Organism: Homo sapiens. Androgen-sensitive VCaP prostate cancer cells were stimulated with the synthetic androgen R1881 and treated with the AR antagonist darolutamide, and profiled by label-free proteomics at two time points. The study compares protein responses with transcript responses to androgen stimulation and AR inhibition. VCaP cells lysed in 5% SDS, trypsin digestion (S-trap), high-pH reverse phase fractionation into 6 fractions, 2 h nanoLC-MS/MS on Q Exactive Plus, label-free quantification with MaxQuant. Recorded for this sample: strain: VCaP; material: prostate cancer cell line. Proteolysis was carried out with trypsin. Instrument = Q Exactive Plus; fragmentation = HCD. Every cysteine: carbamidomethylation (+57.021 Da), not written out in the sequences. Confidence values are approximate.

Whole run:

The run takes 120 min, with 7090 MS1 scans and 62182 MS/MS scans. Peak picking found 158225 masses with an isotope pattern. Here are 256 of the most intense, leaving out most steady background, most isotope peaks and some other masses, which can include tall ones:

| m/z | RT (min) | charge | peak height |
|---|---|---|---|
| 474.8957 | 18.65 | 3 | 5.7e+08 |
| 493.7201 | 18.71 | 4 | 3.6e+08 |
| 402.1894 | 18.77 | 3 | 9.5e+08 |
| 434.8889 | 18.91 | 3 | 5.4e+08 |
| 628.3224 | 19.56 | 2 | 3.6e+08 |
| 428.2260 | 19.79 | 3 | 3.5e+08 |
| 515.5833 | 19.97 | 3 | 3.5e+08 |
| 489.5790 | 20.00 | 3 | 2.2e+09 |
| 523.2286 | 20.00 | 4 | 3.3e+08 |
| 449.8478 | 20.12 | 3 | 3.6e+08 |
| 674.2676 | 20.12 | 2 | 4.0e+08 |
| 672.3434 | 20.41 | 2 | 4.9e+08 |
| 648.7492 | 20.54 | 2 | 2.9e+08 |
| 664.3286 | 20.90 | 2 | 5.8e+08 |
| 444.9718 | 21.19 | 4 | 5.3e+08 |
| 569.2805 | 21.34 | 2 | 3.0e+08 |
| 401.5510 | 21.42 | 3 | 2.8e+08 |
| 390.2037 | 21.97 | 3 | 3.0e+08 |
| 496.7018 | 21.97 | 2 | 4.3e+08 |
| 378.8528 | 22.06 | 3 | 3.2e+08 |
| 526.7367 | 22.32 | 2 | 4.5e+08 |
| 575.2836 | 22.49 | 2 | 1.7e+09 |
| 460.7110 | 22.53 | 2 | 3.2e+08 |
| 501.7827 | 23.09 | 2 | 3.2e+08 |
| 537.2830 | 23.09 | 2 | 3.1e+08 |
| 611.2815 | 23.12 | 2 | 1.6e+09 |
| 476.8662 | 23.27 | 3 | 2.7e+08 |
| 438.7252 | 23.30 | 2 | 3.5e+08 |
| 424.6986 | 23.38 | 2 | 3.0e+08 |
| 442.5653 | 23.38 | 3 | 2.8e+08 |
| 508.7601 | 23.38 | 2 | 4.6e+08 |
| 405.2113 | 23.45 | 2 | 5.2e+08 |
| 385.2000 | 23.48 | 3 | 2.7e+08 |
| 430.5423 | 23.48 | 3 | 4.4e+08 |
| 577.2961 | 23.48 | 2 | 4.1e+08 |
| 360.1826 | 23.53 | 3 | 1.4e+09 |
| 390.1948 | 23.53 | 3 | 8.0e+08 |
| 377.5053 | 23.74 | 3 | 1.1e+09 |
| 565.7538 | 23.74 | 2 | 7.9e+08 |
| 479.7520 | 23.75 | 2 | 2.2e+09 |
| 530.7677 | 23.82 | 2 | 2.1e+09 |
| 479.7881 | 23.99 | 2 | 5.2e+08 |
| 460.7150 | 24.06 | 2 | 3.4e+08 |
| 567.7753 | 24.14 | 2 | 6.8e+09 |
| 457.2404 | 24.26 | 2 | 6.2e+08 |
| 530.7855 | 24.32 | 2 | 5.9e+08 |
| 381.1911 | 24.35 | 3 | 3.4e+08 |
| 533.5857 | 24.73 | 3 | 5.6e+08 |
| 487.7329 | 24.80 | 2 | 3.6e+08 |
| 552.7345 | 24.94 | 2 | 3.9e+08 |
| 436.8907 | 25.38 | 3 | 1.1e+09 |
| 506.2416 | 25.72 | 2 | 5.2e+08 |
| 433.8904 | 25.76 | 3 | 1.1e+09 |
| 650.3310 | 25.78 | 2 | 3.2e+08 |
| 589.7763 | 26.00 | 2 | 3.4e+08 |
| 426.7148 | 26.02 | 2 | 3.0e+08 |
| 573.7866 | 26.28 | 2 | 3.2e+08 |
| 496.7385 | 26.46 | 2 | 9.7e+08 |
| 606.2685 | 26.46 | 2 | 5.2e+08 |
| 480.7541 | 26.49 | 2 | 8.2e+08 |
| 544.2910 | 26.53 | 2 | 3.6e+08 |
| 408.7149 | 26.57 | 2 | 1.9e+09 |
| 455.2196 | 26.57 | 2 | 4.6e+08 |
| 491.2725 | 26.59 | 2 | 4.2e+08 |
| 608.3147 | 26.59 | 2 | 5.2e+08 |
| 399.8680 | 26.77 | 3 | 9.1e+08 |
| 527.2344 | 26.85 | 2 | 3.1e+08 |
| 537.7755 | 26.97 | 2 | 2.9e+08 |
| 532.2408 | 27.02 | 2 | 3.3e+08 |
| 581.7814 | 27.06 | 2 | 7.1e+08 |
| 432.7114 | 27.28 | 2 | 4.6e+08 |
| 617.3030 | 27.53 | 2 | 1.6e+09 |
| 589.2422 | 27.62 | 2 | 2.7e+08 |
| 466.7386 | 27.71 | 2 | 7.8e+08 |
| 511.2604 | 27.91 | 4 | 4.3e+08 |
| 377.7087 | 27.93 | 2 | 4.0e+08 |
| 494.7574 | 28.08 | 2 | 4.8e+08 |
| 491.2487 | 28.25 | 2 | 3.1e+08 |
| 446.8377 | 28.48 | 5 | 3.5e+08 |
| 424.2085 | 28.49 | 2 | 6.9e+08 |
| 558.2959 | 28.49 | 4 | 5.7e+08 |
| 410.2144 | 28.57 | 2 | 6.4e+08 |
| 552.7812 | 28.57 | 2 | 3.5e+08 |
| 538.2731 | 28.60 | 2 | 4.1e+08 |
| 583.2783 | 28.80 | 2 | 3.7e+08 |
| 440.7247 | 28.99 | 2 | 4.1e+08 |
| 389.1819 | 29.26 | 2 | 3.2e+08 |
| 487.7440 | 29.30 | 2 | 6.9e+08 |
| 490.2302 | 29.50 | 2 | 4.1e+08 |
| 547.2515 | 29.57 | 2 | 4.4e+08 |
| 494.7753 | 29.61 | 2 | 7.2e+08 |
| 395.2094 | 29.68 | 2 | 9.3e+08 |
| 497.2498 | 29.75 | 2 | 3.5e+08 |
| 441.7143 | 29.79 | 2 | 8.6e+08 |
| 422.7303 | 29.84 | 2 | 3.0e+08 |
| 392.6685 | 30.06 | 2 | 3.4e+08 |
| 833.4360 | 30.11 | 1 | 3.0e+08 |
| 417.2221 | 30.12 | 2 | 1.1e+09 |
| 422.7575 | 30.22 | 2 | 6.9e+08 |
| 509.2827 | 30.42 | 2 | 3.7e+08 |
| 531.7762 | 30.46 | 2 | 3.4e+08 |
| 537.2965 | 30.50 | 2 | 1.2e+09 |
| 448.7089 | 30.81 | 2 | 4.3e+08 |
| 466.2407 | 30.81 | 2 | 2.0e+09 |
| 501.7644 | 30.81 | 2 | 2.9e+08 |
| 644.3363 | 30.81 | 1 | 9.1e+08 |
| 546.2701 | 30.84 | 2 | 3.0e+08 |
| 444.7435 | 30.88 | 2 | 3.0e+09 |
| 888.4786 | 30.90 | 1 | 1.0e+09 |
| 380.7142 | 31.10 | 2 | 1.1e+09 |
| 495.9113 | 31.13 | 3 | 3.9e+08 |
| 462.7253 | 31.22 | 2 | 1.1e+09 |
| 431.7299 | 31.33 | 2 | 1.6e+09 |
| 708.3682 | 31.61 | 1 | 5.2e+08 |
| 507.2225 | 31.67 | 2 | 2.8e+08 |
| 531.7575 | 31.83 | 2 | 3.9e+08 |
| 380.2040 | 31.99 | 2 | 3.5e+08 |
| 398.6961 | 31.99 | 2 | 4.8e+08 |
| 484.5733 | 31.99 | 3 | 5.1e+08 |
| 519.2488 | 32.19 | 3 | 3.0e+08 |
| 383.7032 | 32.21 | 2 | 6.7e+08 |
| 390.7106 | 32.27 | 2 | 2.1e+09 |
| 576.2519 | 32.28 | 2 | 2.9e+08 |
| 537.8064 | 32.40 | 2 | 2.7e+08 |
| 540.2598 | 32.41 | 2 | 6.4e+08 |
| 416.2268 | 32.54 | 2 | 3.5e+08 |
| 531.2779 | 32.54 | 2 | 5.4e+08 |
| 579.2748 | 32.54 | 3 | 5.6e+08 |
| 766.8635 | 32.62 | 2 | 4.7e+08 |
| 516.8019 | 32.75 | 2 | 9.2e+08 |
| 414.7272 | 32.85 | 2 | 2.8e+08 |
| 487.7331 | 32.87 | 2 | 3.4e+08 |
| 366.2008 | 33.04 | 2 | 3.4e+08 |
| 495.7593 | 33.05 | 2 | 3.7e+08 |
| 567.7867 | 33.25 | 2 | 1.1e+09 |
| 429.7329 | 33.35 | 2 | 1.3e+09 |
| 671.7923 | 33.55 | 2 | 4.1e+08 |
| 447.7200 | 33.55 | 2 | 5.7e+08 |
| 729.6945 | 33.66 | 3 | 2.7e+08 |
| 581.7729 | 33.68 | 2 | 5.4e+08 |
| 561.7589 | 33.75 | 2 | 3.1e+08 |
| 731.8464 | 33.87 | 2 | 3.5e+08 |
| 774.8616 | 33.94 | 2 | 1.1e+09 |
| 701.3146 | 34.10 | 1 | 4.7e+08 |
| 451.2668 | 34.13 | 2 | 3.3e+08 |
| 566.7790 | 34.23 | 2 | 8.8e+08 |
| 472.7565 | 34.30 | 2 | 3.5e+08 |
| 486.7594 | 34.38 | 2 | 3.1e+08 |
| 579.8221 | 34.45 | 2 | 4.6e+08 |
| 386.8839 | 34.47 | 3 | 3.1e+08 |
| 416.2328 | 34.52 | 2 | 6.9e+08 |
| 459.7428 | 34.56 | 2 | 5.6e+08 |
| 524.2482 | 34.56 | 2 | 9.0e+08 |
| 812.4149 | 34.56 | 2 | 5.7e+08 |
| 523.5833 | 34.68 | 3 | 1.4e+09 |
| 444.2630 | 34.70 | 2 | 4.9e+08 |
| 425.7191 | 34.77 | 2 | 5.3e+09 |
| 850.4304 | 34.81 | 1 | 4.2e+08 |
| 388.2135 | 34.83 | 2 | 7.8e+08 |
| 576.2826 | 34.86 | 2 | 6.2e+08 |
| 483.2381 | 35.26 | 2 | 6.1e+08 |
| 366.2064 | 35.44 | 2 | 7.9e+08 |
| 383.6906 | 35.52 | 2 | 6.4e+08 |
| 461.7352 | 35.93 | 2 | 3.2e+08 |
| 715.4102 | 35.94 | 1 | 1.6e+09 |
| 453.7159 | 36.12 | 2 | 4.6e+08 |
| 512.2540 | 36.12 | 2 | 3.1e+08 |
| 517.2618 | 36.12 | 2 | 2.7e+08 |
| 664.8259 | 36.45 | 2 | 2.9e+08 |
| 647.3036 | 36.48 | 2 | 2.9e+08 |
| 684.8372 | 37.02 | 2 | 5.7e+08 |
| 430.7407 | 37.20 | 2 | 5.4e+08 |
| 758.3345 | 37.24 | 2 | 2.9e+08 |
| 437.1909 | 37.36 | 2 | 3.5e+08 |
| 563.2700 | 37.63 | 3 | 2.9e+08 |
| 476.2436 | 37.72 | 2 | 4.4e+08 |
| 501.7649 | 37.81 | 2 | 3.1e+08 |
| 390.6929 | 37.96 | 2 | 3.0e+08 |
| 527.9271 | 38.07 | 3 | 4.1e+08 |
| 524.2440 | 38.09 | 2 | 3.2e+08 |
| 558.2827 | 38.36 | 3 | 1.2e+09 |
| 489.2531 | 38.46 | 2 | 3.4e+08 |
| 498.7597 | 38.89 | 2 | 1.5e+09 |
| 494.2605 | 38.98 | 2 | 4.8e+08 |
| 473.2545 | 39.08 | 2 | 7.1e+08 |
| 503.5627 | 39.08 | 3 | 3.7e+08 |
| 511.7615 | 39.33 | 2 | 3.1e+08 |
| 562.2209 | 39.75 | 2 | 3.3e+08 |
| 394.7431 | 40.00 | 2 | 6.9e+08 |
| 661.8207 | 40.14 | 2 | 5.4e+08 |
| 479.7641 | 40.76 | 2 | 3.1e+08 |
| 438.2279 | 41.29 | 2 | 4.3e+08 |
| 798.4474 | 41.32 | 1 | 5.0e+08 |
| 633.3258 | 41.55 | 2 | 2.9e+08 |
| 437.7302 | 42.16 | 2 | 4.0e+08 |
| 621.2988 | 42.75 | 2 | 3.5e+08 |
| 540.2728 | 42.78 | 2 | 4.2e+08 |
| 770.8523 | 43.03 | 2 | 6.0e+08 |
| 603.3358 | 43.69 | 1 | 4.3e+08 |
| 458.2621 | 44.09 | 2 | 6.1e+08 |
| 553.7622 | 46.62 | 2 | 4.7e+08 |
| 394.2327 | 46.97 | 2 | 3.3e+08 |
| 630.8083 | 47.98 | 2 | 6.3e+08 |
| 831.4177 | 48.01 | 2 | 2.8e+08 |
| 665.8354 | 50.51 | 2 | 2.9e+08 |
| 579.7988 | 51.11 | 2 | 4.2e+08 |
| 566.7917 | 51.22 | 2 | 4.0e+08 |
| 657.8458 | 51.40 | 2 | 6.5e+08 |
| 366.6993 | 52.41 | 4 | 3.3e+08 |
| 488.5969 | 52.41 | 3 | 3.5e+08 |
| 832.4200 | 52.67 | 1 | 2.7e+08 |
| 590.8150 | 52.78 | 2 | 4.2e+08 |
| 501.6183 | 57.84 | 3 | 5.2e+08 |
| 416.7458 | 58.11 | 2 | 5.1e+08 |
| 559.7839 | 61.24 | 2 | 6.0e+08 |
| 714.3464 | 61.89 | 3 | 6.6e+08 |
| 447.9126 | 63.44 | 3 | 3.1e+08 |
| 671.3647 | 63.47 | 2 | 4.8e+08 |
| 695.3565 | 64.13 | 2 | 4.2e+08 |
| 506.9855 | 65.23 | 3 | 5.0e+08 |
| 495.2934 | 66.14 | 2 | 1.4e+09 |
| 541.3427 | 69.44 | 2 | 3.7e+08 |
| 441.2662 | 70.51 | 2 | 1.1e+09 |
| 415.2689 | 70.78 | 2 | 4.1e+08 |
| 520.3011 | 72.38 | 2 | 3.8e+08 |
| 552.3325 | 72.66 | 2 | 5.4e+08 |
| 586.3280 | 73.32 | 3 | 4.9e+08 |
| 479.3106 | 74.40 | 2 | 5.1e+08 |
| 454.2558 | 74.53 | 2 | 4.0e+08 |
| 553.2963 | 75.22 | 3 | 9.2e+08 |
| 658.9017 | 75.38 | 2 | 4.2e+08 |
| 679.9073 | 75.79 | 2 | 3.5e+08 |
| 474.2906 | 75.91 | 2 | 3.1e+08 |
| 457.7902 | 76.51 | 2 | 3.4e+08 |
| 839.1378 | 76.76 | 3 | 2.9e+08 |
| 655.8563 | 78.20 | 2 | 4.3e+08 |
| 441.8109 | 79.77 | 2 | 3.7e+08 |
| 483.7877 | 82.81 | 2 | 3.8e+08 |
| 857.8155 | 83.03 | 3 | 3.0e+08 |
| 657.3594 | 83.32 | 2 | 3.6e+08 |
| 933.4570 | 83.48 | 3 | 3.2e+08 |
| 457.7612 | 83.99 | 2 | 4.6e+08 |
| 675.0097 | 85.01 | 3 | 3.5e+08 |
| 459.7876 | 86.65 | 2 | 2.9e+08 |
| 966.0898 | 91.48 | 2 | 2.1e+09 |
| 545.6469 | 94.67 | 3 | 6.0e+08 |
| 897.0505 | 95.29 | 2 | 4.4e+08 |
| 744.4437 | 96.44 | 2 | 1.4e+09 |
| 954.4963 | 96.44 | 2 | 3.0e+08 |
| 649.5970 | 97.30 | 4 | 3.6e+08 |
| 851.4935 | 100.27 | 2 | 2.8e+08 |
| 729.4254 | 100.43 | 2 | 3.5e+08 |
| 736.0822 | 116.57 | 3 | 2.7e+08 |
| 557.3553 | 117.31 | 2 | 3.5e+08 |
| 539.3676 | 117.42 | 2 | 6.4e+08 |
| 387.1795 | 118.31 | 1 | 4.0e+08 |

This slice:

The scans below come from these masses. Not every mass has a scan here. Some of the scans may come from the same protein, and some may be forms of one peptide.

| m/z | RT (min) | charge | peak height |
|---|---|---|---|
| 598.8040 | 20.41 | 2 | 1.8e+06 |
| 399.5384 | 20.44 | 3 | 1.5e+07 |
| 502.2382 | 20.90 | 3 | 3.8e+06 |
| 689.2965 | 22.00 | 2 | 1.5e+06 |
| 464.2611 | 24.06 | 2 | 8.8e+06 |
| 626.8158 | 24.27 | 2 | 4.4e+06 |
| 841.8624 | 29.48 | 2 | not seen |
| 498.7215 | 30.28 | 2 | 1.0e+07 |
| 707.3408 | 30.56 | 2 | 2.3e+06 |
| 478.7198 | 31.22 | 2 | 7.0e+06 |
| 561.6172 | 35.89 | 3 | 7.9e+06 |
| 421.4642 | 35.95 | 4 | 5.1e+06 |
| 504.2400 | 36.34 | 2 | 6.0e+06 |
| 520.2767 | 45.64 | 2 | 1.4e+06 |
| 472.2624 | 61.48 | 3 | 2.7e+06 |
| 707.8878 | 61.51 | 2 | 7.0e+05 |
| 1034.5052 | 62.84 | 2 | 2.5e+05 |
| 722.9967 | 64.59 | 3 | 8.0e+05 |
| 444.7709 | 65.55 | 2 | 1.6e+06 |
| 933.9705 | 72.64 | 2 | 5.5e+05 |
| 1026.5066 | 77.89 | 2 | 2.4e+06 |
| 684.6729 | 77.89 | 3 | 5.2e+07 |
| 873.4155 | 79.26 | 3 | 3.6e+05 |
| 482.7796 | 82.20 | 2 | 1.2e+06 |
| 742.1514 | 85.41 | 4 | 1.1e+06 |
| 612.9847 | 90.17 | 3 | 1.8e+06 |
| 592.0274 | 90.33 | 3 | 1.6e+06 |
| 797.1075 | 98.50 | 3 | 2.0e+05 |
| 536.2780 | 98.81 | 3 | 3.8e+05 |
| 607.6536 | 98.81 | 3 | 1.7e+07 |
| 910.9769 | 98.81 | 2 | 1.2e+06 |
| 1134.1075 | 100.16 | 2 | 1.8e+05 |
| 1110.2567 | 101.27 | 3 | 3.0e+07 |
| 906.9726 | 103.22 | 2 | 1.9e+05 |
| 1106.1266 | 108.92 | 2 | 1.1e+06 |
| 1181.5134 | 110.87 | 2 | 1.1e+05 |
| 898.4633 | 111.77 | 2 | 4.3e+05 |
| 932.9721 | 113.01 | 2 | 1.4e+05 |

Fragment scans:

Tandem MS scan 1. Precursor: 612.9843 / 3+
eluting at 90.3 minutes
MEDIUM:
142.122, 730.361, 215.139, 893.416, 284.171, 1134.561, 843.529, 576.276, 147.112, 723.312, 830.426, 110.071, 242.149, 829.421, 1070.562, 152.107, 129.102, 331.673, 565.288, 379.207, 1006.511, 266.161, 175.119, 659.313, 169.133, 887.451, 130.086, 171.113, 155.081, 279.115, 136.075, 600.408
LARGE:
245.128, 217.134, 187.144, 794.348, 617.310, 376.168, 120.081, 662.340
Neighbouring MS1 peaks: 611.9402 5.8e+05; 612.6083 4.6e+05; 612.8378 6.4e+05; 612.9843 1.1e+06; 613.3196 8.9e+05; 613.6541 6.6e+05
Peptide call: LTPFMLGALVAM(+15.99)YEHK
Probability correct: 0.99
Fragment annotation:
110.07	imm(H)
120.08	imm(F)
129.10	y_1-H2O+
130.09	y_1-NH3+
136.08	imm(Y)
147.11	y_1+
187.14	a_2+
215.14	b_2+
242.15	LGA internal
266.16	y_2-H2O+
284.17	y_2+
376.17	PFM internal
576.28	y_4+
617.31	PFMLGA internal
659.31	y_5-CH4SO+
723.31	y_5+
794.35	y_6+
829.42	y_7-CH4SO+
830.43	y_7-CH4SO+ M+1
893.42	y_7+
1070.56	y_10-CH4SO+
1134.56	y_10+

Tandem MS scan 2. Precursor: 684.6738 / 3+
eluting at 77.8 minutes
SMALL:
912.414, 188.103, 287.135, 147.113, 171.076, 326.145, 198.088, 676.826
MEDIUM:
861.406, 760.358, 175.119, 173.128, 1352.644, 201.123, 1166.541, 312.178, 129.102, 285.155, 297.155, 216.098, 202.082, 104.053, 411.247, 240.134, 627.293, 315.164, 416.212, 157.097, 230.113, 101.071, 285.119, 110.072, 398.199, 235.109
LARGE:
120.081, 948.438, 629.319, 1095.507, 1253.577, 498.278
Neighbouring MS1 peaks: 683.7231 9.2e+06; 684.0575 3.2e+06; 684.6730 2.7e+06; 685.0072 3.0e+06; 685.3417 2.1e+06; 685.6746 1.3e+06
Peptide call: LSNTQGVVSAFSTMMSVHR
Probability correct: 0.99
Fragment annotation:
101.07	imm(Q)
104.05	imm(M)
110.07	imm(H)
120.08	imm(F)
129.10	GV-CO internal
157.10	GV internal
173.13	a_2+
175.12	y_1+
188.10	NT-CO internal
198.09	NT-H2O internal
201.12	b_2+
202.08	SN internal
216.10	NT internal
230.11	TQ internal
235.11	FS internal
285.16	QGV internal
287.14	TQG internal
297.16	b_3-H2O+
312.18	y_2+
315.16	b_3+
398.20	b_4-H2O+
411.25	y_3+
416.21	b_4+
498.28	y_4+
627.29	y_11++
629.32	y_5+
676.83	y_12++
760.36	y_6+
861.41	y_7+
948.44	y_8+
1095.51	y_9+
1166.54	y_10+
1253.58	y_11+
1352.64	y_12+

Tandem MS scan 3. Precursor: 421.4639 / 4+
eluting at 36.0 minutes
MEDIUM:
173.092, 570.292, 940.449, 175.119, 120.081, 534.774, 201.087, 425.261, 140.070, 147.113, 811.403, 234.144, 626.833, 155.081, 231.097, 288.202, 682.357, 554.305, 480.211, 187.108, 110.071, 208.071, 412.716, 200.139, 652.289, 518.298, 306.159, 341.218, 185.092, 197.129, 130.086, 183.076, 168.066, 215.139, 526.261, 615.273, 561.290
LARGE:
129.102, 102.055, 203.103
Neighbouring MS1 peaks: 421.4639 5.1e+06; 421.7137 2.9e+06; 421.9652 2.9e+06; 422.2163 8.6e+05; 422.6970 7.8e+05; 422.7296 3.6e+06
Peptide call: TEAELAKEEQEHLR
Probability correct: 0.99
Fragment annotation:
102.06	imm(E)
110.07	imm(H)
173.09	EA-CO internal
175.12	y_1+
183.08	EA-H2O internal
200.14	AK internal
201.09	EA internal
203.10	a_2+
231.10	b_2+
288.20	y_2+
425.26	y_3+
534.77	y_8++
554.31	y_4+
561.29	y_9-H2O++
570.29	y_9++
626.83	y_10++
682.36	y_5+
811.40	y_6+
940.45	y_7+

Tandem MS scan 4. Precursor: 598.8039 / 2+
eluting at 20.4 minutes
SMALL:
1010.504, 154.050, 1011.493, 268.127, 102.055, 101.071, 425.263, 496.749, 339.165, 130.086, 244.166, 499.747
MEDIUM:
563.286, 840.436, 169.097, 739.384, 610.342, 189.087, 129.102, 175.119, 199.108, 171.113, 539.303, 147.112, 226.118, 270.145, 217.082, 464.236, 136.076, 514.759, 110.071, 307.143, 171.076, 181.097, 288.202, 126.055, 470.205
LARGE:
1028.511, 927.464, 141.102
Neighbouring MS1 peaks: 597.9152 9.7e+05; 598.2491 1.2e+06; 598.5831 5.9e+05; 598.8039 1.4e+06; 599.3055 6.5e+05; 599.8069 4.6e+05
Peptide call: APTSTEANHIR
Probability correct: 0.99
Fragment annotation:
102.06	imm(E)
110.07	imm(H)
141.10	a_2+
169.10	b_2+
171.08	TS-H2O internal
171.11	PT-CO internal
175.12	y_1+
181.10	PT-H2O internal
189.09	TS internal
199.11	PT internal
270.15	b_3+
288.20	y_2+
339.17	b_4-H2O+
425.26	y_3+
464.24	y_8++
514.76	y_9++
539.30	y_4+
563.29	y_10++
610.34	y_5+
739.38	y_6+
840.44	y_7+
927.46	y_8+
1010.50	y_9-H2O+
1011.49	y_9-NH3+
1028.51	y_9+

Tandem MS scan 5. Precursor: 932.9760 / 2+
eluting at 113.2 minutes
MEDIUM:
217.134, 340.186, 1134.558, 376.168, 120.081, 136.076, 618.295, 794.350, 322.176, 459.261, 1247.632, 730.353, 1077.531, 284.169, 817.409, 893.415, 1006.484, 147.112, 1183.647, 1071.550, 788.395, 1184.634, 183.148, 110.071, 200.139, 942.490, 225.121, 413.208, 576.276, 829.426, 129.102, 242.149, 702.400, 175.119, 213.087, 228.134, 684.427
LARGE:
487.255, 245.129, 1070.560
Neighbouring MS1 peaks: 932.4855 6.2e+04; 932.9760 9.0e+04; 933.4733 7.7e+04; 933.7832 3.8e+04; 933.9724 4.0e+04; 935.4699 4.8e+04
Relative to scan 1, the neutral mass is about 28.01 Da heavier. Shared peaks include that scan's y_1+, y_2+, y_4+, y_6+, y_7+ and y_10+.
Peptide call: (+27.99)-LTPFMLGALVAM(+15.99)YEHK
Probability correct: 0.90
Fragment annotation:
110.07	imm(H)
120.08	imm(F)
129.10	y_1-H2O+
136.08	imm(Y)
147.11	y_1+
217.13	PF-CO internal
225.12	b_2-H2O+
242.15	LGA internal
245.13	PF internal
284.17	y_2+
322.18	b_3-H2O+
340.19	b_3+
376.17	PFM internal
413.21	y_3+
459.26	a_4+
487.26	b_4+
576.28	y_4+
618.30	b_5+
730.35	y_6-CH4SO+
788.40	b_7+
794.35	y_6+
893.42	y_7+
1006.48	y_8+
1070.56	y_10-CH4SO+
1077.53	y_9+
1134.56	y_10+
1183.65	y_11-CH4SO+
1247.63	y_11+

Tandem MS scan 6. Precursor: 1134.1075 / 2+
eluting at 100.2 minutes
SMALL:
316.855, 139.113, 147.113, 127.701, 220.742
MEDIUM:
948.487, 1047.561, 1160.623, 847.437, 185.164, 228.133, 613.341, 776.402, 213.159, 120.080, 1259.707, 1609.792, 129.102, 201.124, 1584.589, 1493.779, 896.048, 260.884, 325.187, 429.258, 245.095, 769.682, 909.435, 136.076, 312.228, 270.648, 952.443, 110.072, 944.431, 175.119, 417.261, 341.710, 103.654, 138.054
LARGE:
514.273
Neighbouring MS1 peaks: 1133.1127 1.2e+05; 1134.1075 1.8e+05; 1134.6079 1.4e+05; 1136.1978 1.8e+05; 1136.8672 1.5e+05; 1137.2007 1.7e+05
Peptide call: VIVAEFDSFVLVTAYVPNAGR
Probability correct: 0.99
Fragment annotation:
120.08	imm(F)
136.08	imm(Y)
175.12	y_1+
185.16	a_2+
201.12	VT internal
213.16	b_2+
312.23	b_3+
514.27	y_5+
613.34	y_6+
776.40	y_7+
847.44	y_8+
948.49	y_9+
1047.56	y_10+
1259.71	y_12+

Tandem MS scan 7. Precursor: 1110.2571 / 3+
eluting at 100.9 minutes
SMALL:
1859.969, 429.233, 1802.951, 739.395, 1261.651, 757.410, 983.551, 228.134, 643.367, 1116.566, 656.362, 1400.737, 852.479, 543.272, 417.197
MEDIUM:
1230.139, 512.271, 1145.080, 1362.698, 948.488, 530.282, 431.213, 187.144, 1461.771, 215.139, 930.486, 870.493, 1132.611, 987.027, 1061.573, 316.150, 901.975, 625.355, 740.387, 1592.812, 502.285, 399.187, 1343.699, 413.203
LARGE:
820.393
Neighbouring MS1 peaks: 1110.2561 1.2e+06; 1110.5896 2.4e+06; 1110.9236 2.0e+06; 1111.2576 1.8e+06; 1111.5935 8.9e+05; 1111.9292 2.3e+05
Peptide call: TITDVINIGIGGSDLGPLMVTEALKPYSSGGPR
Probability correct: 0.99
Fragment annotation:
187.14	a_2+
215.14	b_2+
228.13	IN internal
316.15	TDV internal
413.20	b_4-H2O+
429.23	ITDV internal
431.21	b_4+
502.29	a_5+
512.27	b_5-H2O+
530.28	b_5+
625.36	b_6-H2O+
643.37	b_6+
739.40	b_7-H2O+
740.39	b_7-NH3+
757.41	b_7+
820.39	y_8+
852.48	b_8-H2O+
870.49	b_8+
901.98	y_17++
930.49	y_18++
948.49	y_9+
987.03	y_19++
1061.57	y_10+
1116.57	y_22++
1132.61	y_11+
1145.08	y_23++
1230.14	y_25++
1261.65	y_12+
1343.70	y_27++
1362.70	y_13+
1461.77	y_14+
1592.81	y_15+
1802.95	y_17+
1859.97	y_18+

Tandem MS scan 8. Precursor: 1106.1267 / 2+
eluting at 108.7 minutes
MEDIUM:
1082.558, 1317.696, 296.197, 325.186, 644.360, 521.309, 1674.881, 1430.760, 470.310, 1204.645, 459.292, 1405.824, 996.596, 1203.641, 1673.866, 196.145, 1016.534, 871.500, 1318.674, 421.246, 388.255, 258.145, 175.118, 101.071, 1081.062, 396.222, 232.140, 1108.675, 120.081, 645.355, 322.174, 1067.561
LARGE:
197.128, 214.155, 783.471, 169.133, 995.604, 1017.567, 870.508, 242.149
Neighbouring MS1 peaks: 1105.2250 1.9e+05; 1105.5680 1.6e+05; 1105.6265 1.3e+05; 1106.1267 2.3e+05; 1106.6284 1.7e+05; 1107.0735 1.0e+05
Peptide call: no reliable match

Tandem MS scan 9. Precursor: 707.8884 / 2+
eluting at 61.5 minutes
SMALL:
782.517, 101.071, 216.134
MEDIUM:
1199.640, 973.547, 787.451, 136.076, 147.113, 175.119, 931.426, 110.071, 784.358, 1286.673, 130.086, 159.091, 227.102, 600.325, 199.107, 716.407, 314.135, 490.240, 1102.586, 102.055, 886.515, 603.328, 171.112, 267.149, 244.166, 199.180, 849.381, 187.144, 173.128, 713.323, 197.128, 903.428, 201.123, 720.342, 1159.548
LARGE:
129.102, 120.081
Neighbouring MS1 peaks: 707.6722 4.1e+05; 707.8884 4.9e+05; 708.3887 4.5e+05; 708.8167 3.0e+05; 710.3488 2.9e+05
Peptide call: KSPESVALIWER
Probability correct: 0.99
Fragment annotation:
102.06	imm(E)
159.09	imm(W)
175.12	y_1+
199.11	b_2-NH3+
216.13	b_2+
314.14	SPE internal
490.24	y_3+
600.33	y_10++
603.33	y_4+
716.41	y_5+
787.45	y_6+
886.52	y_7+
973.55	y_8+
1102.59	y_9+
1199.64	y_10+
1286.67	y_11+

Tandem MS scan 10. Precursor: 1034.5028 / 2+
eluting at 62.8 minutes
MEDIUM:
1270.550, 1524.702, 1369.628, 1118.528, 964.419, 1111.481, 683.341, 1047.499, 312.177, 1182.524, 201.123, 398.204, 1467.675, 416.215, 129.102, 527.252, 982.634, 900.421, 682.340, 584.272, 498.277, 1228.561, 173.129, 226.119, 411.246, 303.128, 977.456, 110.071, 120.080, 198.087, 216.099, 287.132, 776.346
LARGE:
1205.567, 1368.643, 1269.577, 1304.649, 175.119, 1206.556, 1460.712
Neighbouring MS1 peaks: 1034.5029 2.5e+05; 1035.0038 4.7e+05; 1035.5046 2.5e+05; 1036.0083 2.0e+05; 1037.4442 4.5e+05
Against scan 2, this peptide measures about 15.99 Da heavier. Recurring here: scan 2's b_2+, b_4+, y_1+, y_2+, y_3+ and y_4+. Shifted by that mass: scan 2's y_6+ to 776.35, y_8+ to 964.42, y_9+ to 1111.48, y_10+ to 1182.52, y_11+ to 1269.58.
Peptide call: LSNTQGVVSAFSTM(+15.99)MSVHR
Probability correct: 0.60
Close rivals: LSNTQGVVSAFSTMM(+15.99)SVHR, 0.40
Fragment annotation for the first candidate:
110.07	imm(H)
120.08	imm(F)
173.13	a_2+
175.12	y_1+
198.09	NT-H2O internal
201.12	b_2+
216.10	NT internal
287.13	TQG internal
303.13	SNT internal
312.18	y_2+
398.20	b_4-H2O+
411.25	y_3+
416.22	b_4+
498.28	y_4+
527.25	b_5-NH3+
584.27	b_6-NH3+
682.34	b_7-H2O+
683.34	b_7-NH3+
776.35	y_6+
964.42	y_8+
1047.50	y_9-CH4SO+
1111.48	y_9+
1182.52	y_10+
1205.57	y_11-CH4SO+
1269.58	y_11+
1368.64	y_12+
1524.70	y_14+

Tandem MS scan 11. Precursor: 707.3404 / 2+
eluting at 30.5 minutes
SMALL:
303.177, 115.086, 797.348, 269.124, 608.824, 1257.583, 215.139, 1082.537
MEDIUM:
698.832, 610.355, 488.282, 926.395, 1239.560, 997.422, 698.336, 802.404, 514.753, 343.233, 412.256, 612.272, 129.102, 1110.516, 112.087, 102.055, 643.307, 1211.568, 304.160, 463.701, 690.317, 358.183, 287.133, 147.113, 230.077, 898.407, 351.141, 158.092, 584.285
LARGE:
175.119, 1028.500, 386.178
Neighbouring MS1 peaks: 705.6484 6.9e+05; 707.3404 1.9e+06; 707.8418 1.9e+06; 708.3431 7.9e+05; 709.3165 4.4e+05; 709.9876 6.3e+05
Peptide call: (+27.99)-NSRPEANEALER
Probability correct: 0.80
Close rivals: NS(+27.99)RPEANEALER, 0.05
Fragment annotation for the first candidate:
102.06	imm(E)
112.09	imm(R-NH3)
158.09	y_1-NH3+
175.12	y_1+
230.08	b_2+
287.13	y_2-NH3+
304.16	y_2+
358.18	a_3+
386.18	b_3+
463.70	b_8++
488.28	y_4+
514.75	y_9++
584.29	y_10-NH3++
612.27	b_5+
698.34	precursor-H2O++
698.83	precursor-NH3++
797.35	b_7+
802.40	y_7+
926.40	b_8+
1028.50	y_9+
1110.52	b_10+
1211.57	a_11+
1239.56	b_11+

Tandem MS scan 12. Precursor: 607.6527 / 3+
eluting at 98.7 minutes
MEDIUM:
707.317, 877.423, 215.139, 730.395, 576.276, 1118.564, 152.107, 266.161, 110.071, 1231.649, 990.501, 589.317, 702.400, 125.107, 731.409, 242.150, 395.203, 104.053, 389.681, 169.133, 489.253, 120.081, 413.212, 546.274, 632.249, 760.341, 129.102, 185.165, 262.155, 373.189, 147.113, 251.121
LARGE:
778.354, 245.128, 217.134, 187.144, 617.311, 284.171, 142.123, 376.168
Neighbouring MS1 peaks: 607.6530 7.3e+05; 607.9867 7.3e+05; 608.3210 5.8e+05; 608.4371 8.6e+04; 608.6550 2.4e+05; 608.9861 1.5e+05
Compared with scan 1, the neutral mass is about 15.99 Da lighter. Recurring here: scan 1's b_2+, y_1+, y_2+ and y_4+. Moved by the same mass: scan 1's y_5+ to 707.32, y_6+ to 778.35, y_7+ to 877.42, y_10+ to 1118.56.
Peptide call: LTPFMLGALVAMYEHK
Probability correct: 0.99
Fragment annotation:
104.05	imm(M)
110.07	imm(H)
120.08	imm(F)
129.10	y_1-H2O+
147.11	y_1+
187.14	a_2+
215.14	b_2+
217.13	PF-CO internal
242.15	LGA internal
245.13	PF internal
266.16	y_2-H2O+
284.17	y_2+
373.19	MLGA internal
376.17	PFM internal
389.68	y_6++
395.20	y_3-H2O+
413.21	y_3+
489.25	PFML internal
546.27	PFMLG internal
576.28	y_4+
617.31	PFMLGA internal
707.32	y_5+
760.34	y_6-H2O+
778.35	y_6+
877.42	y_7+
990.50	y_8+
1118.56	y_10+
1231.65	y_11+

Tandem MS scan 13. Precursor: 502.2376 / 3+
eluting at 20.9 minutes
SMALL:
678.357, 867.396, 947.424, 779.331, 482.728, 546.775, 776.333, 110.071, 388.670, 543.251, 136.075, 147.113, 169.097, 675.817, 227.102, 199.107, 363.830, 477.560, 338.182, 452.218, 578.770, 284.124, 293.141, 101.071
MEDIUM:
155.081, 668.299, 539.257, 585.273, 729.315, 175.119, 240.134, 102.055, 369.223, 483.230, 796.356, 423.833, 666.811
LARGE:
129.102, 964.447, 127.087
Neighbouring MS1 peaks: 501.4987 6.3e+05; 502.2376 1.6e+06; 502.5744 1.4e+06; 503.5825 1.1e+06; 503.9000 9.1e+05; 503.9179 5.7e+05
Peptide call: GPEEKPAQESNYR
Probability correct: 0.99
Fragment annotation:
101.07	imm(Q)
102.06	imm(E)
127.09	a_2+
136.08	imm(Y)
155.08	b_2+
169.10	PA internal
175.12	y_1+
199.11	PE-CO internal
227.10	PE internal
284.12	b_3+
338.18	y_2+
482.73	y_8++
483.23	y_12+++
539.26	y_4+
546.78	y_9++
666.81	y_11-H2O++
668.30	y_5+
675.82	y_11++
779.33	y_6-NH3+
796.36	y_6+
867.40	y_7+
947.42	y_8-NH3+
964.45	y_8+

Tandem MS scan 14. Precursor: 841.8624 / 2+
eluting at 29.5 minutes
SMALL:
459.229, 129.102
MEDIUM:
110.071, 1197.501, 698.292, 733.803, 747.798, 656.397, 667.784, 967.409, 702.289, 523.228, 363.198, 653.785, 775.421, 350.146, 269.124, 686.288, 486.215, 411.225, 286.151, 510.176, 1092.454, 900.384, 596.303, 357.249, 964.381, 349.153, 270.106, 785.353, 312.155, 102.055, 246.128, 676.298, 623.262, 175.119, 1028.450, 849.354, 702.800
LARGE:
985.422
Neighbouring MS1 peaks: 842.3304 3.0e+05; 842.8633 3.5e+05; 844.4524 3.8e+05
Peptide call: ERPQETEDPDHCLG
Probability correct: 0.90
Fragment annotation:
102.06	a_1+
110.07	imm(H)
269.12	b_2-NH3+
286.15	b_2+
349.15	y_3+
350.15	PDH internal
486.22	y_4+
510.18	PDHC internal
623.26	PDHCL internal
667.78	b_11++
698.29	y_6+
747.80	b_12++
967.41	b_8-H2O+
985.42	b_8+
1197.50	b_10+

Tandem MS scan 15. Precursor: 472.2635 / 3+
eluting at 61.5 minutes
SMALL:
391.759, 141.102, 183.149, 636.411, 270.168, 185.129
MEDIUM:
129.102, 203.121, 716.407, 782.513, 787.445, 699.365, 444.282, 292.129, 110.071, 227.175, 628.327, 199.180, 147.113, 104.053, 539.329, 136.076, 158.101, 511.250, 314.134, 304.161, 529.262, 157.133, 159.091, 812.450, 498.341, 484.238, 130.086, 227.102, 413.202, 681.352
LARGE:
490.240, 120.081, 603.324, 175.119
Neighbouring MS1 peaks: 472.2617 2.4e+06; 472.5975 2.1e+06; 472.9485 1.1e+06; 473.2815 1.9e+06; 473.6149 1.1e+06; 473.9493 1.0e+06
Same neutral mass as scan 9, in a different charge state and at about the same time. The peaks in common include scan 9's y_1+, y_3+, y_4+, y_5+ and y_6+.
Peptide call: KSPESVALIWER
Probability correct: 0.99
Fragment annotation:
157.13	AL-CO internal
159.09	imm(W)
175.12	y_1+
185.13	AL internal
199.18	LI-CO internal
227.10	PE internal
227.18	LI internal
304.16	y_2+
314.13	SPE internal
413.20	PESV internal
484.24	PESVA internal
490.24	y_3+
511.25	b_5-H2O+
529.26	b_5+
603.32	y_4+
628.33	b_6+
681.35	b_7-H2O+
699.37	b_7+
716.41	y_5+
787.45	y_6+
812.45	b_8+

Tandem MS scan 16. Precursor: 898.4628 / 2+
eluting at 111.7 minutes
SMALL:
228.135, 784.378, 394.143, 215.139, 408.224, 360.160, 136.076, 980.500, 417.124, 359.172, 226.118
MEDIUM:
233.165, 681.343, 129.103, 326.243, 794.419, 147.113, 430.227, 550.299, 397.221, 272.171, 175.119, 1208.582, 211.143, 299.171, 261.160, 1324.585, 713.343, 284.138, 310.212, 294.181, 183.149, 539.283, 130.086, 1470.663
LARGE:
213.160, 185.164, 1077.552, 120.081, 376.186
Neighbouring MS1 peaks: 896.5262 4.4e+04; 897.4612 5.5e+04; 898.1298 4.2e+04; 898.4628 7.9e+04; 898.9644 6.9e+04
Peptide call: IVIFDMPWLMNAAFK
Probability correct: 0.90
Fragment annotation:
120.08	imm(F)
129.10	y_1-H2O+
130.09	y_1-NH3+
147.11	y_1+
185.16	a_2+
213.16	b_2+
233.17	IF-CO internal
261.16	IF internal
284.14	PW internal
294.18	y_2+
326.24	b_3+
359.17	LMN internal
376.19	IFD internal
394.14	FDM internal
397.22	PWL internal
539.28	y_9++
550.30	y_5+
681.34	y_6+
713.34	PWLMNA internal
794.42	y_7+
980.50	y_8+
1077.55	y_9+
1208.58	y_10+

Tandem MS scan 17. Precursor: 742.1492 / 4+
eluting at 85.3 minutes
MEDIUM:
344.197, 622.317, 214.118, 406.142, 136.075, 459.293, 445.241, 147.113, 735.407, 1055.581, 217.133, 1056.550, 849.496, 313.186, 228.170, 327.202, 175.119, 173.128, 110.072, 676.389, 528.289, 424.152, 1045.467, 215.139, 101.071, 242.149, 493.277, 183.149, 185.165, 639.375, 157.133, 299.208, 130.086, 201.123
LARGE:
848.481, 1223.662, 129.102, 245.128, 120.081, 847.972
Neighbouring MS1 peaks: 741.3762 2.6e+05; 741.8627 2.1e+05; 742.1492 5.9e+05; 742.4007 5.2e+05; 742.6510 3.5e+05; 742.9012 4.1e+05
Peptide call: EFM(+15.99)PPGLQELIPFVKPAPIEQEPSKK
Probability correct: 0.90
Fragment annotation:
101.07	imm(Q)
120.08	imm(F)
129.10	y_1-H2O+
130.09	y_1-NH3+
147.11	y_1+
313.19	PSK internal
344.20	PFV internal
406.14	b_3-H2O+
424.15	b_3+
459.29	y_4+
493.28	PPGLQ internal
528.29	y_9++
622.32	PPGLQE internal
676.39	y_12++
847.97	y_15++
848.48	y_15++ M+1
1045.47	b_9+
1055.58	y_9+
1223.66	y_11+

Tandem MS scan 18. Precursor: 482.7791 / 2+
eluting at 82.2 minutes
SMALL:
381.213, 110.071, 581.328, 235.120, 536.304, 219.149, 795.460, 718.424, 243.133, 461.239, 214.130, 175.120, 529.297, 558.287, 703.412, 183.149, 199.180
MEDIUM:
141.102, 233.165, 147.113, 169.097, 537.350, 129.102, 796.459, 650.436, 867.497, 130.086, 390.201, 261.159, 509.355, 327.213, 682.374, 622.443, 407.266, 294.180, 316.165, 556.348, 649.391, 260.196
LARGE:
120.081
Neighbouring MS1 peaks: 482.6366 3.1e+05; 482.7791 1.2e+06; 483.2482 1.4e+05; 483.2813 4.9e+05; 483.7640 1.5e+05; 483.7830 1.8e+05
Peptide call: PAFLEFLK
Probability correct: 0.90
Fragment annotation:
120.08	imm(F)
129.10	y_1-H2O+
130.09	y_1-NH3+
141.10	a_2+
147.11	y_1+
169.10	b_2+
233.17	FL-CO internal
243.13	LE internal
260.20	y_2+
261.16	FL internal
316.17	b_3+
390.20	FLE internal
407.27	y_3+
461.24	AFLE internal
536.30	y_4+
558.29	b_5+
649.39	y_5+
796.46	y_6+
867.50	y_7+

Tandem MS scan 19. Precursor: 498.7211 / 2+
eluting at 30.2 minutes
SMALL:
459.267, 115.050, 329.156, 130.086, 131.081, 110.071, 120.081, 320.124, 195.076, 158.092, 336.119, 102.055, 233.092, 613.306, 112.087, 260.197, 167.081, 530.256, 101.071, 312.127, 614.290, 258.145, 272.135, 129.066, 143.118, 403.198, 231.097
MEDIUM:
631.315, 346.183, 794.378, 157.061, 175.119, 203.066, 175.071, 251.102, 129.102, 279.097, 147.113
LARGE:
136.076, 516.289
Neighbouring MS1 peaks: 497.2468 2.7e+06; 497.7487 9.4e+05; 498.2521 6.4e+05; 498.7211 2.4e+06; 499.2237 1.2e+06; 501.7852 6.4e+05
Peptide call: SDYDGIGNR
Probability correct: 0.99
Fragment annotation:
112.09	imm(R-NH3)
136.08	imm(Y)
158.09	y_1-NH3+
175.07	a_2+
175.12	y_1+
203.07	b_2+
251.10	DY-CO internal
272.14	y_2-NH3+
279.10	DY internal
329.16	y_3-NH3+
336.12	YDG internal
346.18	y_3+
459.27	y_4+
516.29	y_5+
613.31	y_6-H2O+
614.29	y_6-NH3+
631.32	y_6+
794.38	y_7+

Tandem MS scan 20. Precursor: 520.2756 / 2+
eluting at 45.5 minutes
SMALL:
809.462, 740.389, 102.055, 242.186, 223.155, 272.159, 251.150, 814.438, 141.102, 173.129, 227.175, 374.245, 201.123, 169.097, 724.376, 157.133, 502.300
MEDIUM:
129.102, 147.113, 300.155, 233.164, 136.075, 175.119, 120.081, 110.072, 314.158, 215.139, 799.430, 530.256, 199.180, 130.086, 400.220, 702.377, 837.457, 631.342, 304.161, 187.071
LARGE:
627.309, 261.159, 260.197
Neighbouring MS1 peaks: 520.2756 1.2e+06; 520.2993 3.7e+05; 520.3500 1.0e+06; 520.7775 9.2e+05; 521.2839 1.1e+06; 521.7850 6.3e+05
Peptide call: ADLLPPEER
Probability correct: 0.99
Fragment annotation:
102.06	imm(E)
175.12	y_1+
187.07	b_2+
272.16	a_3+
300.16	b_3+
304.16	y_2+
314.16	y_5++
530.26	y_4+
627.31	y_5+
740.39	y_6+

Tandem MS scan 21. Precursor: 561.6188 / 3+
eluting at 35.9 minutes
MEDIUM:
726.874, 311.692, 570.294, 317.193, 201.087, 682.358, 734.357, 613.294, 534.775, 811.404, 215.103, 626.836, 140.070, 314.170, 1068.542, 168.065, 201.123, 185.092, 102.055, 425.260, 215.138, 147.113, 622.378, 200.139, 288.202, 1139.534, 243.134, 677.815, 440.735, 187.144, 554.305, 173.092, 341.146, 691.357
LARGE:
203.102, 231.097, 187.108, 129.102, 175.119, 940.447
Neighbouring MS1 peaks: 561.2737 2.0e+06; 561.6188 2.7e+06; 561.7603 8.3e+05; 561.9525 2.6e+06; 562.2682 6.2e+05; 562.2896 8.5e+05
The same neutral mass as scan 3, in a different charge state and at about the same time. Recurring here: that scan's y_3+, y_4+, y_5+, y_6+, y_7+, y_8++, y_9++ and y_10++.
Peptide call: TEAELAKEEQEHLR
Probability correct: 0.99
Fragment annotation:
102.06	imm(E)
173.09	EA-CO internal
175.12	y_1+
200.14	AK internal
201.09	EA internal
203.10	a_2+
215.14	EL-CO internal
231.10	b_2+
243.13	EL internal
288.20	y_2+
314.17	AEL internal
425.26	y_3+
534.78	y_8++
554.31	y_4+
570.29	y_9++
626.84	y_10++
682.36	y_5+
691.36	y_11++
726.87	y_12++
811.40	y_6+
940.45	y_7+
1068.54	y_8+

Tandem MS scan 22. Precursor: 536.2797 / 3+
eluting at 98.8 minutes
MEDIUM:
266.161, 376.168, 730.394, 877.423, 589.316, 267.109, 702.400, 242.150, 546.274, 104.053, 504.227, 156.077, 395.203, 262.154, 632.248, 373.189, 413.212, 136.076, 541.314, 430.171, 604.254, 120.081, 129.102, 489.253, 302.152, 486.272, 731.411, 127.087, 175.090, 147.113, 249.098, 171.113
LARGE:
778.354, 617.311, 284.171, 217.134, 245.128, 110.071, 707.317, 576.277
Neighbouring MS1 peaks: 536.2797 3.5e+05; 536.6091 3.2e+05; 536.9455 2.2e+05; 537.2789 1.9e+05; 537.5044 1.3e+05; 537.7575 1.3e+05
Relative to scan 12, this peptide measures about 214.12 Da lighter. The two peak together, so the shorter may have broken off the longer in the ion source. The peaks in common include that scan's y_1+, y_2+, y_3+, y_4+, y_5+, y_6+ and y_7+.
Peptide call: PFMLGALVAMYEHK
Probability correct: 0.99
Fragment annotation:
104.05	imm(M)
110.07	imm(H)
120.08	imm(F)
129.10	y_1-H2O+
136.08	imm(Y)
147.11	y_1+
171.11	LG internal
217.13	a_2+
242.15	LGA internal
245.13	b_2+
249.10	EH-H2O internal
266.16	y_2-H2O+
267.11	EH internal
284.17	y_2+
302.15	MLG internal
373.19	MLGA internal
376.17	b_3+
395.20	y_3-H2O+
413.21	y_3+
430.17	YEH internal
489.25	b_4+
546.27	b_5+
576.28	y_4+
589.32	a_6+
617.31	b_6+
702.40	a_7+
707.32	y_5+
730.39	b_7+
778.35	y_6+
877.42	y_7+

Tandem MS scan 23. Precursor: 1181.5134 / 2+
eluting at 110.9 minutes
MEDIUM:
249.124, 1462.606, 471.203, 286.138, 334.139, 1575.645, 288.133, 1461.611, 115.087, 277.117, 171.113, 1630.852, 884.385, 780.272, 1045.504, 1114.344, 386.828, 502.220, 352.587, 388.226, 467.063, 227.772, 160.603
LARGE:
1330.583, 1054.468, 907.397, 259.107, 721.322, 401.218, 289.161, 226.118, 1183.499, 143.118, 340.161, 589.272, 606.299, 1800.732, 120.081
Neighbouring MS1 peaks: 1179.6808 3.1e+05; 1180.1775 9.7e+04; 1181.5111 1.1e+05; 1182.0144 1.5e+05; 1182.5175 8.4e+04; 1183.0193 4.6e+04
Peptide call: EFGIDPQNMFEFWDW(+31.99)VGGR
Probability correct: 0.90
Fragment annotation:
120.08	imm(F)
143.12	GI-CO internal
171.11	GI internal
226.12	PQ internal
249.12	a_2+
259.11	b_2-H2O+
277.12	b_2+
286.14	GID internal
289.16	y_3+
334.14	b_3+
340.16	PQN internal
388.23	y_4+
471.20	PQNM internal
589.27	y_5-NH3+
606.30	y_5+
721.32	y_6+
884.39	b_8-NH3+
907.40	y_7+
1054.47	y_8+
1183.50	y_9+
1330.58	y_10+
1461.61	y_11+
1462.61	y_11+ M+1
1575.65	y_12+

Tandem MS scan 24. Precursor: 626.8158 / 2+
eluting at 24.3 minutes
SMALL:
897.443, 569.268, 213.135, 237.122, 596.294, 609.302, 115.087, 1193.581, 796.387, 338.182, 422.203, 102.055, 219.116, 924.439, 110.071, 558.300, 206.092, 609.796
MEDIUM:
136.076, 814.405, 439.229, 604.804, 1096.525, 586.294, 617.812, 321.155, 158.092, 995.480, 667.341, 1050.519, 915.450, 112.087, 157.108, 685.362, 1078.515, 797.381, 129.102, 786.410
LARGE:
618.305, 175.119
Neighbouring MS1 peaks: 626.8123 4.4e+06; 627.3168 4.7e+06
Peptide call: RTAQEVETYR
Probability correct: 0.99
Fragment annotation:
102.06	imm(E)
112.09	imm(R-NH3)
136.08	imm(Y)
157.11	y_1-H2O+
158.09	y_1-NH3+
175.12	y_1+
321.16	y_2-NH3+
338.18	y_2+
422.20	y_3-NH3+
439.23	y_3+
558.30	a_5+
569.27	b_5-NH3+
586.29	b_5+
617.81	precursor-H2O++
618.31	precursor-NH3++
667.34	y_5+
685.36	b_6+
786.41	a_7+
796.39	y_6+
797.38	b_7-NH3+
814.41	b_7+
897.44	b_8-H2O+
915.45	b_8+
924.44	y_7+
995.48	y_8+
1050.52	a_9+
1078.52	b_9+
1096.53	y_9+

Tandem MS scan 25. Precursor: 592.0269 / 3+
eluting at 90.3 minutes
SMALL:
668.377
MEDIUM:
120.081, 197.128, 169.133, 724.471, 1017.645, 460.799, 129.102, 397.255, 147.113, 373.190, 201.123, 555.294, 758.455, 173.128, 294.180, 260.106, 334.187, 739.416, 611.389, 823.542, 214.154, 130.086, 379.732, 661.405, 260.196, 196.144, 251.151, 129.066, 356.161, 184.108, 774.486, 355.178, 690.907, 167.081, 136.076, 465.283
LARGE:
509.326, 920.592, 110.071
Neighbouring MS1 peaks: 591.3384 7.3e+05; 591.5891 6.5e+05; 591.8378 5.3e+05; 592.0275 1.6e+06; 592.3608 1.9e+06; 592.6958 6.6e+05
Peptide call: QMLISLAPPVLTLHLK
Probability correct: 0.99
Fragment annotation:
110.07	imm(H)
129.10	y_1-H2O+
130.09	y_1-NH3+
147.11	y_1+
169.13	PV-CO internal
173.13	IS-CO internal
197.13	PV internal
201.12	IS internal
251.15	LH internal
260.11	b_2+
260.20	y_2+
294.18	PPV internal
355.18	b_3-H2O+
356.16	b_3-NH3+
373.19	b_3+
397.26	y_3+
460.80	y_8++
465.28	LTLH internal
509.33	y_9++
555.29	b_5-H2O+
611.39	y_5+
661.41	PVLTLH internal
668.38	b_6-H2O+
724.47	y_6+
739.42	b_7-H2O+
823.54	y_7+
920.59	y_8+
1017.65	y_9+

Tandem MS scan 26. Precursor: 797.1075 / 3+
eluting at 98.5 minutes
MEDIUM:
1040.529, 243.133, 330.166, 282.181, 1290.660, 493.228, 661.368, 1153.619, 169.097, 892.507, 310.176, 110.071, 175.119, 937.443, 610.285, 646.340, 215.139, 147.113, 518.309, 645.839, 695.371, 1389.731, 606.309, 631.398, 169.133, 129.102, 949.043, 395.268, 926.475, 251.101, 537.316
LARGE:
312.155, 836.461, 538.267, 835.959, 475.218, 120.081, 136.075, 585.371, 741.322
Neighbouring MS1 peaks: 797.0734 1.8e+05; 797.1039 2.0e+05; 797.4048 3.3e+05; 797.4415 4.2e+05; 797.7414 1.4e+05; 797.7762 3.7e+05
Peptide call: (+27.99)-TLSYLLPAIVHINHQPFLER
Probability correct: 0.85
Fragment annotation:
110.07	imm(H)
120.08	imm(F)
136.08	imm(Y)
169.10	PA internal
175.12	y_1+
215.14	a_2+
243.13	b_2+
251.10	SY internal
282.18	LPA internal
312.16	b_3-H2O+
330.17	b_3+
395.27	LLPA internal
475.22	b_4-H2O+
493.23	b_4+
518.31	PAIVH internal
606.31	b_5+
645.84	y_10++
646.34	y_10++ M+1
661.37	y_5+
695.37	y_11++
835.96	y_14++
836.46	y_14++ M+1
892.51	y_15++
926.48	y_7+
949.04	y_16++
1040.53	y_8+
1153.62	y_9+
1290.66	y_10+
1389.73	y_11+

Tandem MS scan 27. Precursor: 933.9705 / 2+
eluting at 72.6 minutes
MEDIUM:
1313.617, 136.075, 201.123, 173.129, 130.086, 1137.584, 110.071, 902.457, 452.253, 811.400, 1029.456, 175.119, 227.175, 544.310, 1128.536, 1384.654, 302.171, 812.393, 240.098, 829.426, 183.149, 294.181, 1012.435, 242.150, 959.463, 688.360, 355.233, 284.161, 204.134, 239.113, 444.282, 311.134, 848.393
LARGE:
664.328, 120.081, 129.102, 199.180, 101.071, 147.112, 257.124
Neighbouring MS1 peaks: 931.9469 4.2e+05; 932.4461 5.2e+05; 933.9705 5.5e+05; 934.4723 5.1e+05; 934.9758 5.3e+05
Peptide call: SITVEQHIGNIFM(+15.99)FSK
Probability correct: 0.90
Fragment annotation:
101.07	imm(Q)
110.07	imm(H)
120.08	imm(F)
129.10	y_1-H2O+
130.09	y_1-NH3+
147.11	y_1+
173.13	a_2+
201.12	b_2+
284.16	b_3-H2O+
302.17	b_3+
959.46	y_8+

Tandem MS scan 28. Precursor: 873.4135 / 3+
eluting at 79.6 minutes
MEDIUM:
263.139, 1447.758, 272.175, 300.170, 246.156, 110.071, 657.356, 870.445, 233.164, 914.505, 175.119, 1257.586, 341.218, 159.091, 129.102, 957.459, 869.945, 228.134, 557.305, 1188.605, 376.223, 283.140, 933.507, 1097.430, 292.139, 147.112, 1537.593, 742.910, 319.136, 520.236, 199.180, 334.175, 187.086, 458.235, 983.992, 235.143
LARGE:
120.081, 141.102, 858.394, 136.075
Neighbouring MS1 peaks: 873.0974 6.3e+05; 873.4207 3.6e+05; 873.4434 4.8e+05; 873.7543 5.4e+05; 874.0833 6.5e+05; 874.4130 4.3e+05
Peptide call: LWNTLNLIITSDHGMTQCSEER
Probability correct: 0.60
Fragment annotation:
110.07	imm(H)
159.09	imm(W)
175.12	y_1+
272.18	a_2+
300.17	b_2+
520.24	y_4+
1097.43	y_9+
1537.59	y_13+

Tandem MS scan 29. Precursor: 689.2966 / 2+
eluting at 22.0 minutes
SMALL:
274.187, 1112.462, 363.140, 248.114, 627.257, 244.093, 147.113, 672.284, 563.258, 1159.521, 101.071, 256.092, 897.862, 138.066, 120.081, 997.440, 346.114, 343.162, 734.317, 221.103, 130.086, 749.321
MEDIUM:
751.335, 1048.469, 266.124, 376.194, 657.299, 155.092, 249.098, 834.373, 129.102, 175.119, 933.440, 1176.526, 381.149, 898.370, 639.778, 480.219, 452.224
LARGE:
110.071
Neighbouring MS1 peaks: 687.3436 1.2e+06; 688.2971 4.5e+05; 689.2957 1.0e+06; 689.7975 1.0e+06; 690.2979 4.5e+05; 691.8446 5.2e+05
Peptide call: HQDVM(+15.99)PYDSNR
Probability correct: 0.99
Fragment annotation:
101.07	imm(Q)
110.07	imm(H)
175.12	y_1+
244.09	QD internal
248.11	b_2-H2O+
249.10	b_2-NH3+
266.12	b_2+
343.16	QDV internal
363.14	b_3-H2O+
376.19	y_3+
381.15	b_3+
452.22	a_4+
480.22	b_4+
563.26	b_5-CH4SO+
627.26	b_5+
657.30	precursor-CH4SO++
751.34	y_6+
834.37	y_7-CH4SO+
898.37	y_7+
933.44	y_8-CH4SO+
997.44	y_8+
1048.47	y_9-CH4SO+
1112.46	y_9+
1176.53	y_10-CH4SO+

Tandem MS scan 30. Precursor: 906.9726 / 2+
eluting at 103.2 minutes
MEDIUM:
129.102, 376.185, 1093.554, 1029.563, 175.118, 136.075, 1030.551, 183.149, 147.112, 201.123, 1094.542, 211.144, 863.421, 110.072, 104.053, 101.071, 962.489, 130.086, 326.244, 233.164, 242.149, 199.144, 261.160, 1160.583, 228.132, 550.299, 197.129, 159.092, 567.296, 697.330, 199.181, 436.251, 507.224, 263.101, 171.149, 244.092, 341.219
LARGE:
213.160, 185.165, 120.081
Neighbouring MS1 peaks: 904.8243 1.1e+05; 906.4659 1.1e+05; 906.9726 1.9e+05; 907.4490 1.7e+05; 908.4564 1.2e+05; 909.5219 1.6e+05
Peptide call: IVIFDMPWLM(+15.99)NAAFK as its M+1 isotope
Probability correct: 0.99
Fragment annotation:
104.05	imm(M)
120.08	imm(F)
129.10	y_1-H2O+
130.09	y_1-NH3+
147.11	y_1+
159.09	imm(W)
185.17	a_2+
213.16	b_2+
233.16	IF-CO internal
261.16	IF internal
263.10	FD internal
326.24	b_3+
376.19	IFD internal
436.25	y_4+
507.22	IFDM internal
550.30	y_5+
697.33	y_6+
1093.55	y_9+

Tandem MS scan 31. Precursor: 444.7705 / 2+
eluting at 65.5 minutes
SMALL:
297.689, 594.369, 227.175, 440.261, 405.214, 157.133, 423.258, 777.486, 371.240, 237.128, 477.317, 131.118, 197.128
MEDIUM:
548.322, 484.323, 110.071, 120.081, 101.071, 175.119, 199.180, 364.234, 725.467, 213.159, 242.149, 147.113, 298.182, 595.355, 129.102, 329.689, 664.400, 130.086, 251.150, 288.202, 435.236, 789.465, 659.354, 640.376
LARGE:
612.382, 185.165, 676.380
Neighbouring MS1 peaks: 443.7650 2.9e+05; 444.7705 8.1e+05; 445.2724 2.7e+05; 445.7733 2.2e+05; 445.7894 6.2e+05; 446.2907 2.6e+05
Peptide call: VLQLM(+15.99)LR
Probability correct: 0.99
Fragment annotation:
101.07	imm(Q)
175.12	y_1+
185.17	a_2+
213.16	b_2+
288.20	y_2+
371.24	y_3-CH4SO+
435.24	y_3+
484.32	y_4-CH4SO+
548.32	y_4+
612.38	y_5-CH4SO+
659.35	y_5-NH3+
676.38	y_5+
725.47	y_6-CH4SO+
789.47	y_6+

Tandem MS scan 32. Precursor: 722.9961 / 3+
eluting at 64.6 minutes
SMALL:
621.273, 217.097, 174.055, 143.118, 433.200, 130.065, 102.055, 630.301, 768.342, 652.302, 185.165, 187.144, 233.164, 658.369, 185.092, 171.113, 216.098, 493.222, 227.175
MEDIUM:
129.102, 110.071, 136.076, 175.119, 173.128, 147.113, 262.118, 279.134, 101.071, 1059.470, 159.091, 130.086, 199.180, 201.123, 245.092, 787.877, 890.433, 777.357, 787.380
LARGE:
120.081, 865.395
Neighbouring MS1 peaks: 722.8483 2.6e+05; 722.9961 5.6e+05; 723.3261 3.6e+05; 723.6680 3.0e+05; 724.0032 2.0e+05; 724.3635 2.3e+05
Peptide call: FNNW(+31.99)GGSLSLGHPFGATGCR
Probability correct: 0.40
Fragment annotation:
110.07	imm(H)
120.08	imm(F)
143.12	LG-CO internal
159.09	imm(W)
171.11	LG internal
173.13	SL-CO internal
175.12	y_1+
201.12	SL internal
245.09	b_2-NH3+
262.12	b_2+
433.20	y_8++
493.22	y_4+
621.27	y_6+
630.30	y_12++
768.34	y_7+
787.38	y_16++
787.88	y_16++ M+1
865.40	y_8+
1059.47	y_10+

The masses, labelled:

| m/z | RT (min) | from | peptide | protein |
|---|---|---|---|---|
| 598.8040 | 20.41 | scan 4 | APTSTEANHIR | NOP14 |
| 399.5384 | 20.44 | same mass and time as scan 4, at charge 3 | APTSTEANHIR | NOP14 |
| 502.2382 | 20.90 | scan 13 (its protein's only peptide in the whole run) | GPEEKPAQESNYR | SLC20A2 (rests on one peptide) |
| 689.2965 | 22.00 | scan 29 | HQDVM(+15.99)PYDSNR | PTPN23 |
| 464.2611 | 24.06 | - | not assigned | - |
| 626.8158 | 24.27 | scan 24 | RTAQEVETYR | DDX5 |
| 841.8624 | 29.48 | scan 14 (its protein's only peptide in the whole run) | ERPQETEDPDHCLG | THTPA (rests on one peptide) |
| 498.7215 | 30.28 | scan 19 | SDYDGIGNR | DDX3Y |
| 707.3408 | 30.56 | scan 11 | (+27.99)-NSRPEANEALER (site uncertain) | CLIC4 |
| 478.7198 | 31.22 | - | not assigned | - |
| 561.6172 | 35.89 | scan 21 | TEAELAKEEQEHLR | NOP14 |
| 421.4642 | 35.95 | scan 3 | TEAELAKEEQEHLR | NOP14 |
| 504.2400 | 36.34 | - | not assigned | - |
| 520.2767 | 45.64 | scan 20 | ADLLPPEER | ECSIT |
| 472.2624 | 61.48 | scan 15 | KSPESVALIWER | ACSS1 |
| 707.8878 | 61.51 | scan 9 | KSPESVALIWER | ACSS1 |
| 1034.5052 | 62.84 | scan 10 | LSNTQGVVSAFSTM(+15.99)MSVHR (site uncertain) | ATP5PO |
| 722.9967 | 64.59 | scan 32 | FNNW(+31.99)GGSLSLGHPFGATGCR (only a guess) | HADHB, if the peptide is right |
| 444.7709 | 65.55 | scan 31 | VLQLM(+15.99)LR | MCM5 |
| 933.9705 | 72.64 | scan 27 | SITVEQHIGNIFM(+15.99)FSK | TMX2 |
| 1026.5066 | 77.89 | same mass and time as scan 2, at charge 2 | LSNTQGVVSAFSTMMSVHR | ATP5PO |
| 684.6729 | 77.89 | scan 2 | LSNTQGVVSAFSTMMSVHR | ATP5PO |
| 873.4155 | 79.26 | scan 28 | LWNTLNLIITSDHGMTQCSEER (uncertain) | ENPP5, if the peptide is right |
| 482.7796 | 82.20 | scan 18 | PAFLEFLK | - |
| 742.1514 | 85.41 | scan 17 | EFM(+15.99)PPGLQELIPFVKPAPIEQEPSKK | SARS1 |
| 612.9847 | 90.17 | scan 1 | LTPFMLGALVAM(+15.99)YEHK | GPI |
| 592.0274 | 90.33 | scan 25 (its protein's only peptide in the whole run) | QMLISLAPPVLTLHLK | USP16 (rests on one peptide) |
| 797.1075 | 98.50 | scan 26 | (+27.99)-TLSYLLPAIVHINHQPFLER | DDX5 |
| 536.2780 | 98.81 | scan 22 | PFMLGALVAMYEHK | GPI |
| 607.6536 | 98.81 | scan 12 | LTPFMLGALVAMYEHK | GPI |
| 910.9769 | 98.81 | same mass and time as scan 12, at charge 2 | LTPFMLGALVAMYEHK | GPI |
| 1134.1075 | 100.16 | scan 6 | VIVAEFDSFVLVTAYVPNAGR | APEX1 |
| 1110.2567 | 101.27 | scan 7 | TITDVINIGIGGSDLGPLMVTEALKPYSSGGPR | GPI |
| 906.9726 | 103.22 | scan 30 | IVIFDMPWLM(+15.99)NAAFK as its M+1 isotope | MOSPD2 |
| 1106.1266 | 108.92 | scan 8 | not assigned | - |
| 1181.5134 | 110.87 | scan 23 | EFGIDPQNMFEFWDW(+31.99)VGGR | GPI |
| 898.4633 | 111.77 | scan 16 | IVIFDMPWLMNAAFK | MOSPD2 |
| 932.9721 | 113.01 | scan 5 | (+27.99)-LTPFMLGALVAM(+15.99)YEHK | GPI |

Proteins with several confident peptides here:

- Scans 1, 5, 7, 12, 22 and 23: 4 peptides of Glucose-6-phosphate isomerase (GPI, P06744). These scans cover residues 148-180, 255-273 and 482-497 of its 558 residues.
- Scans 3, 4 and 21: 2 peptides of Nucleolar protein 14 (NOP14, P78316). These scans cover residues 274-287 and 674-684 of its 857 residues.
- Scans 24 and 26: 2 peptides of Probable ATP-dependent RNA helicase DDX5 (DDX5, P17844). These scans cover residues 68-77 and 145-164 of its 614 residues.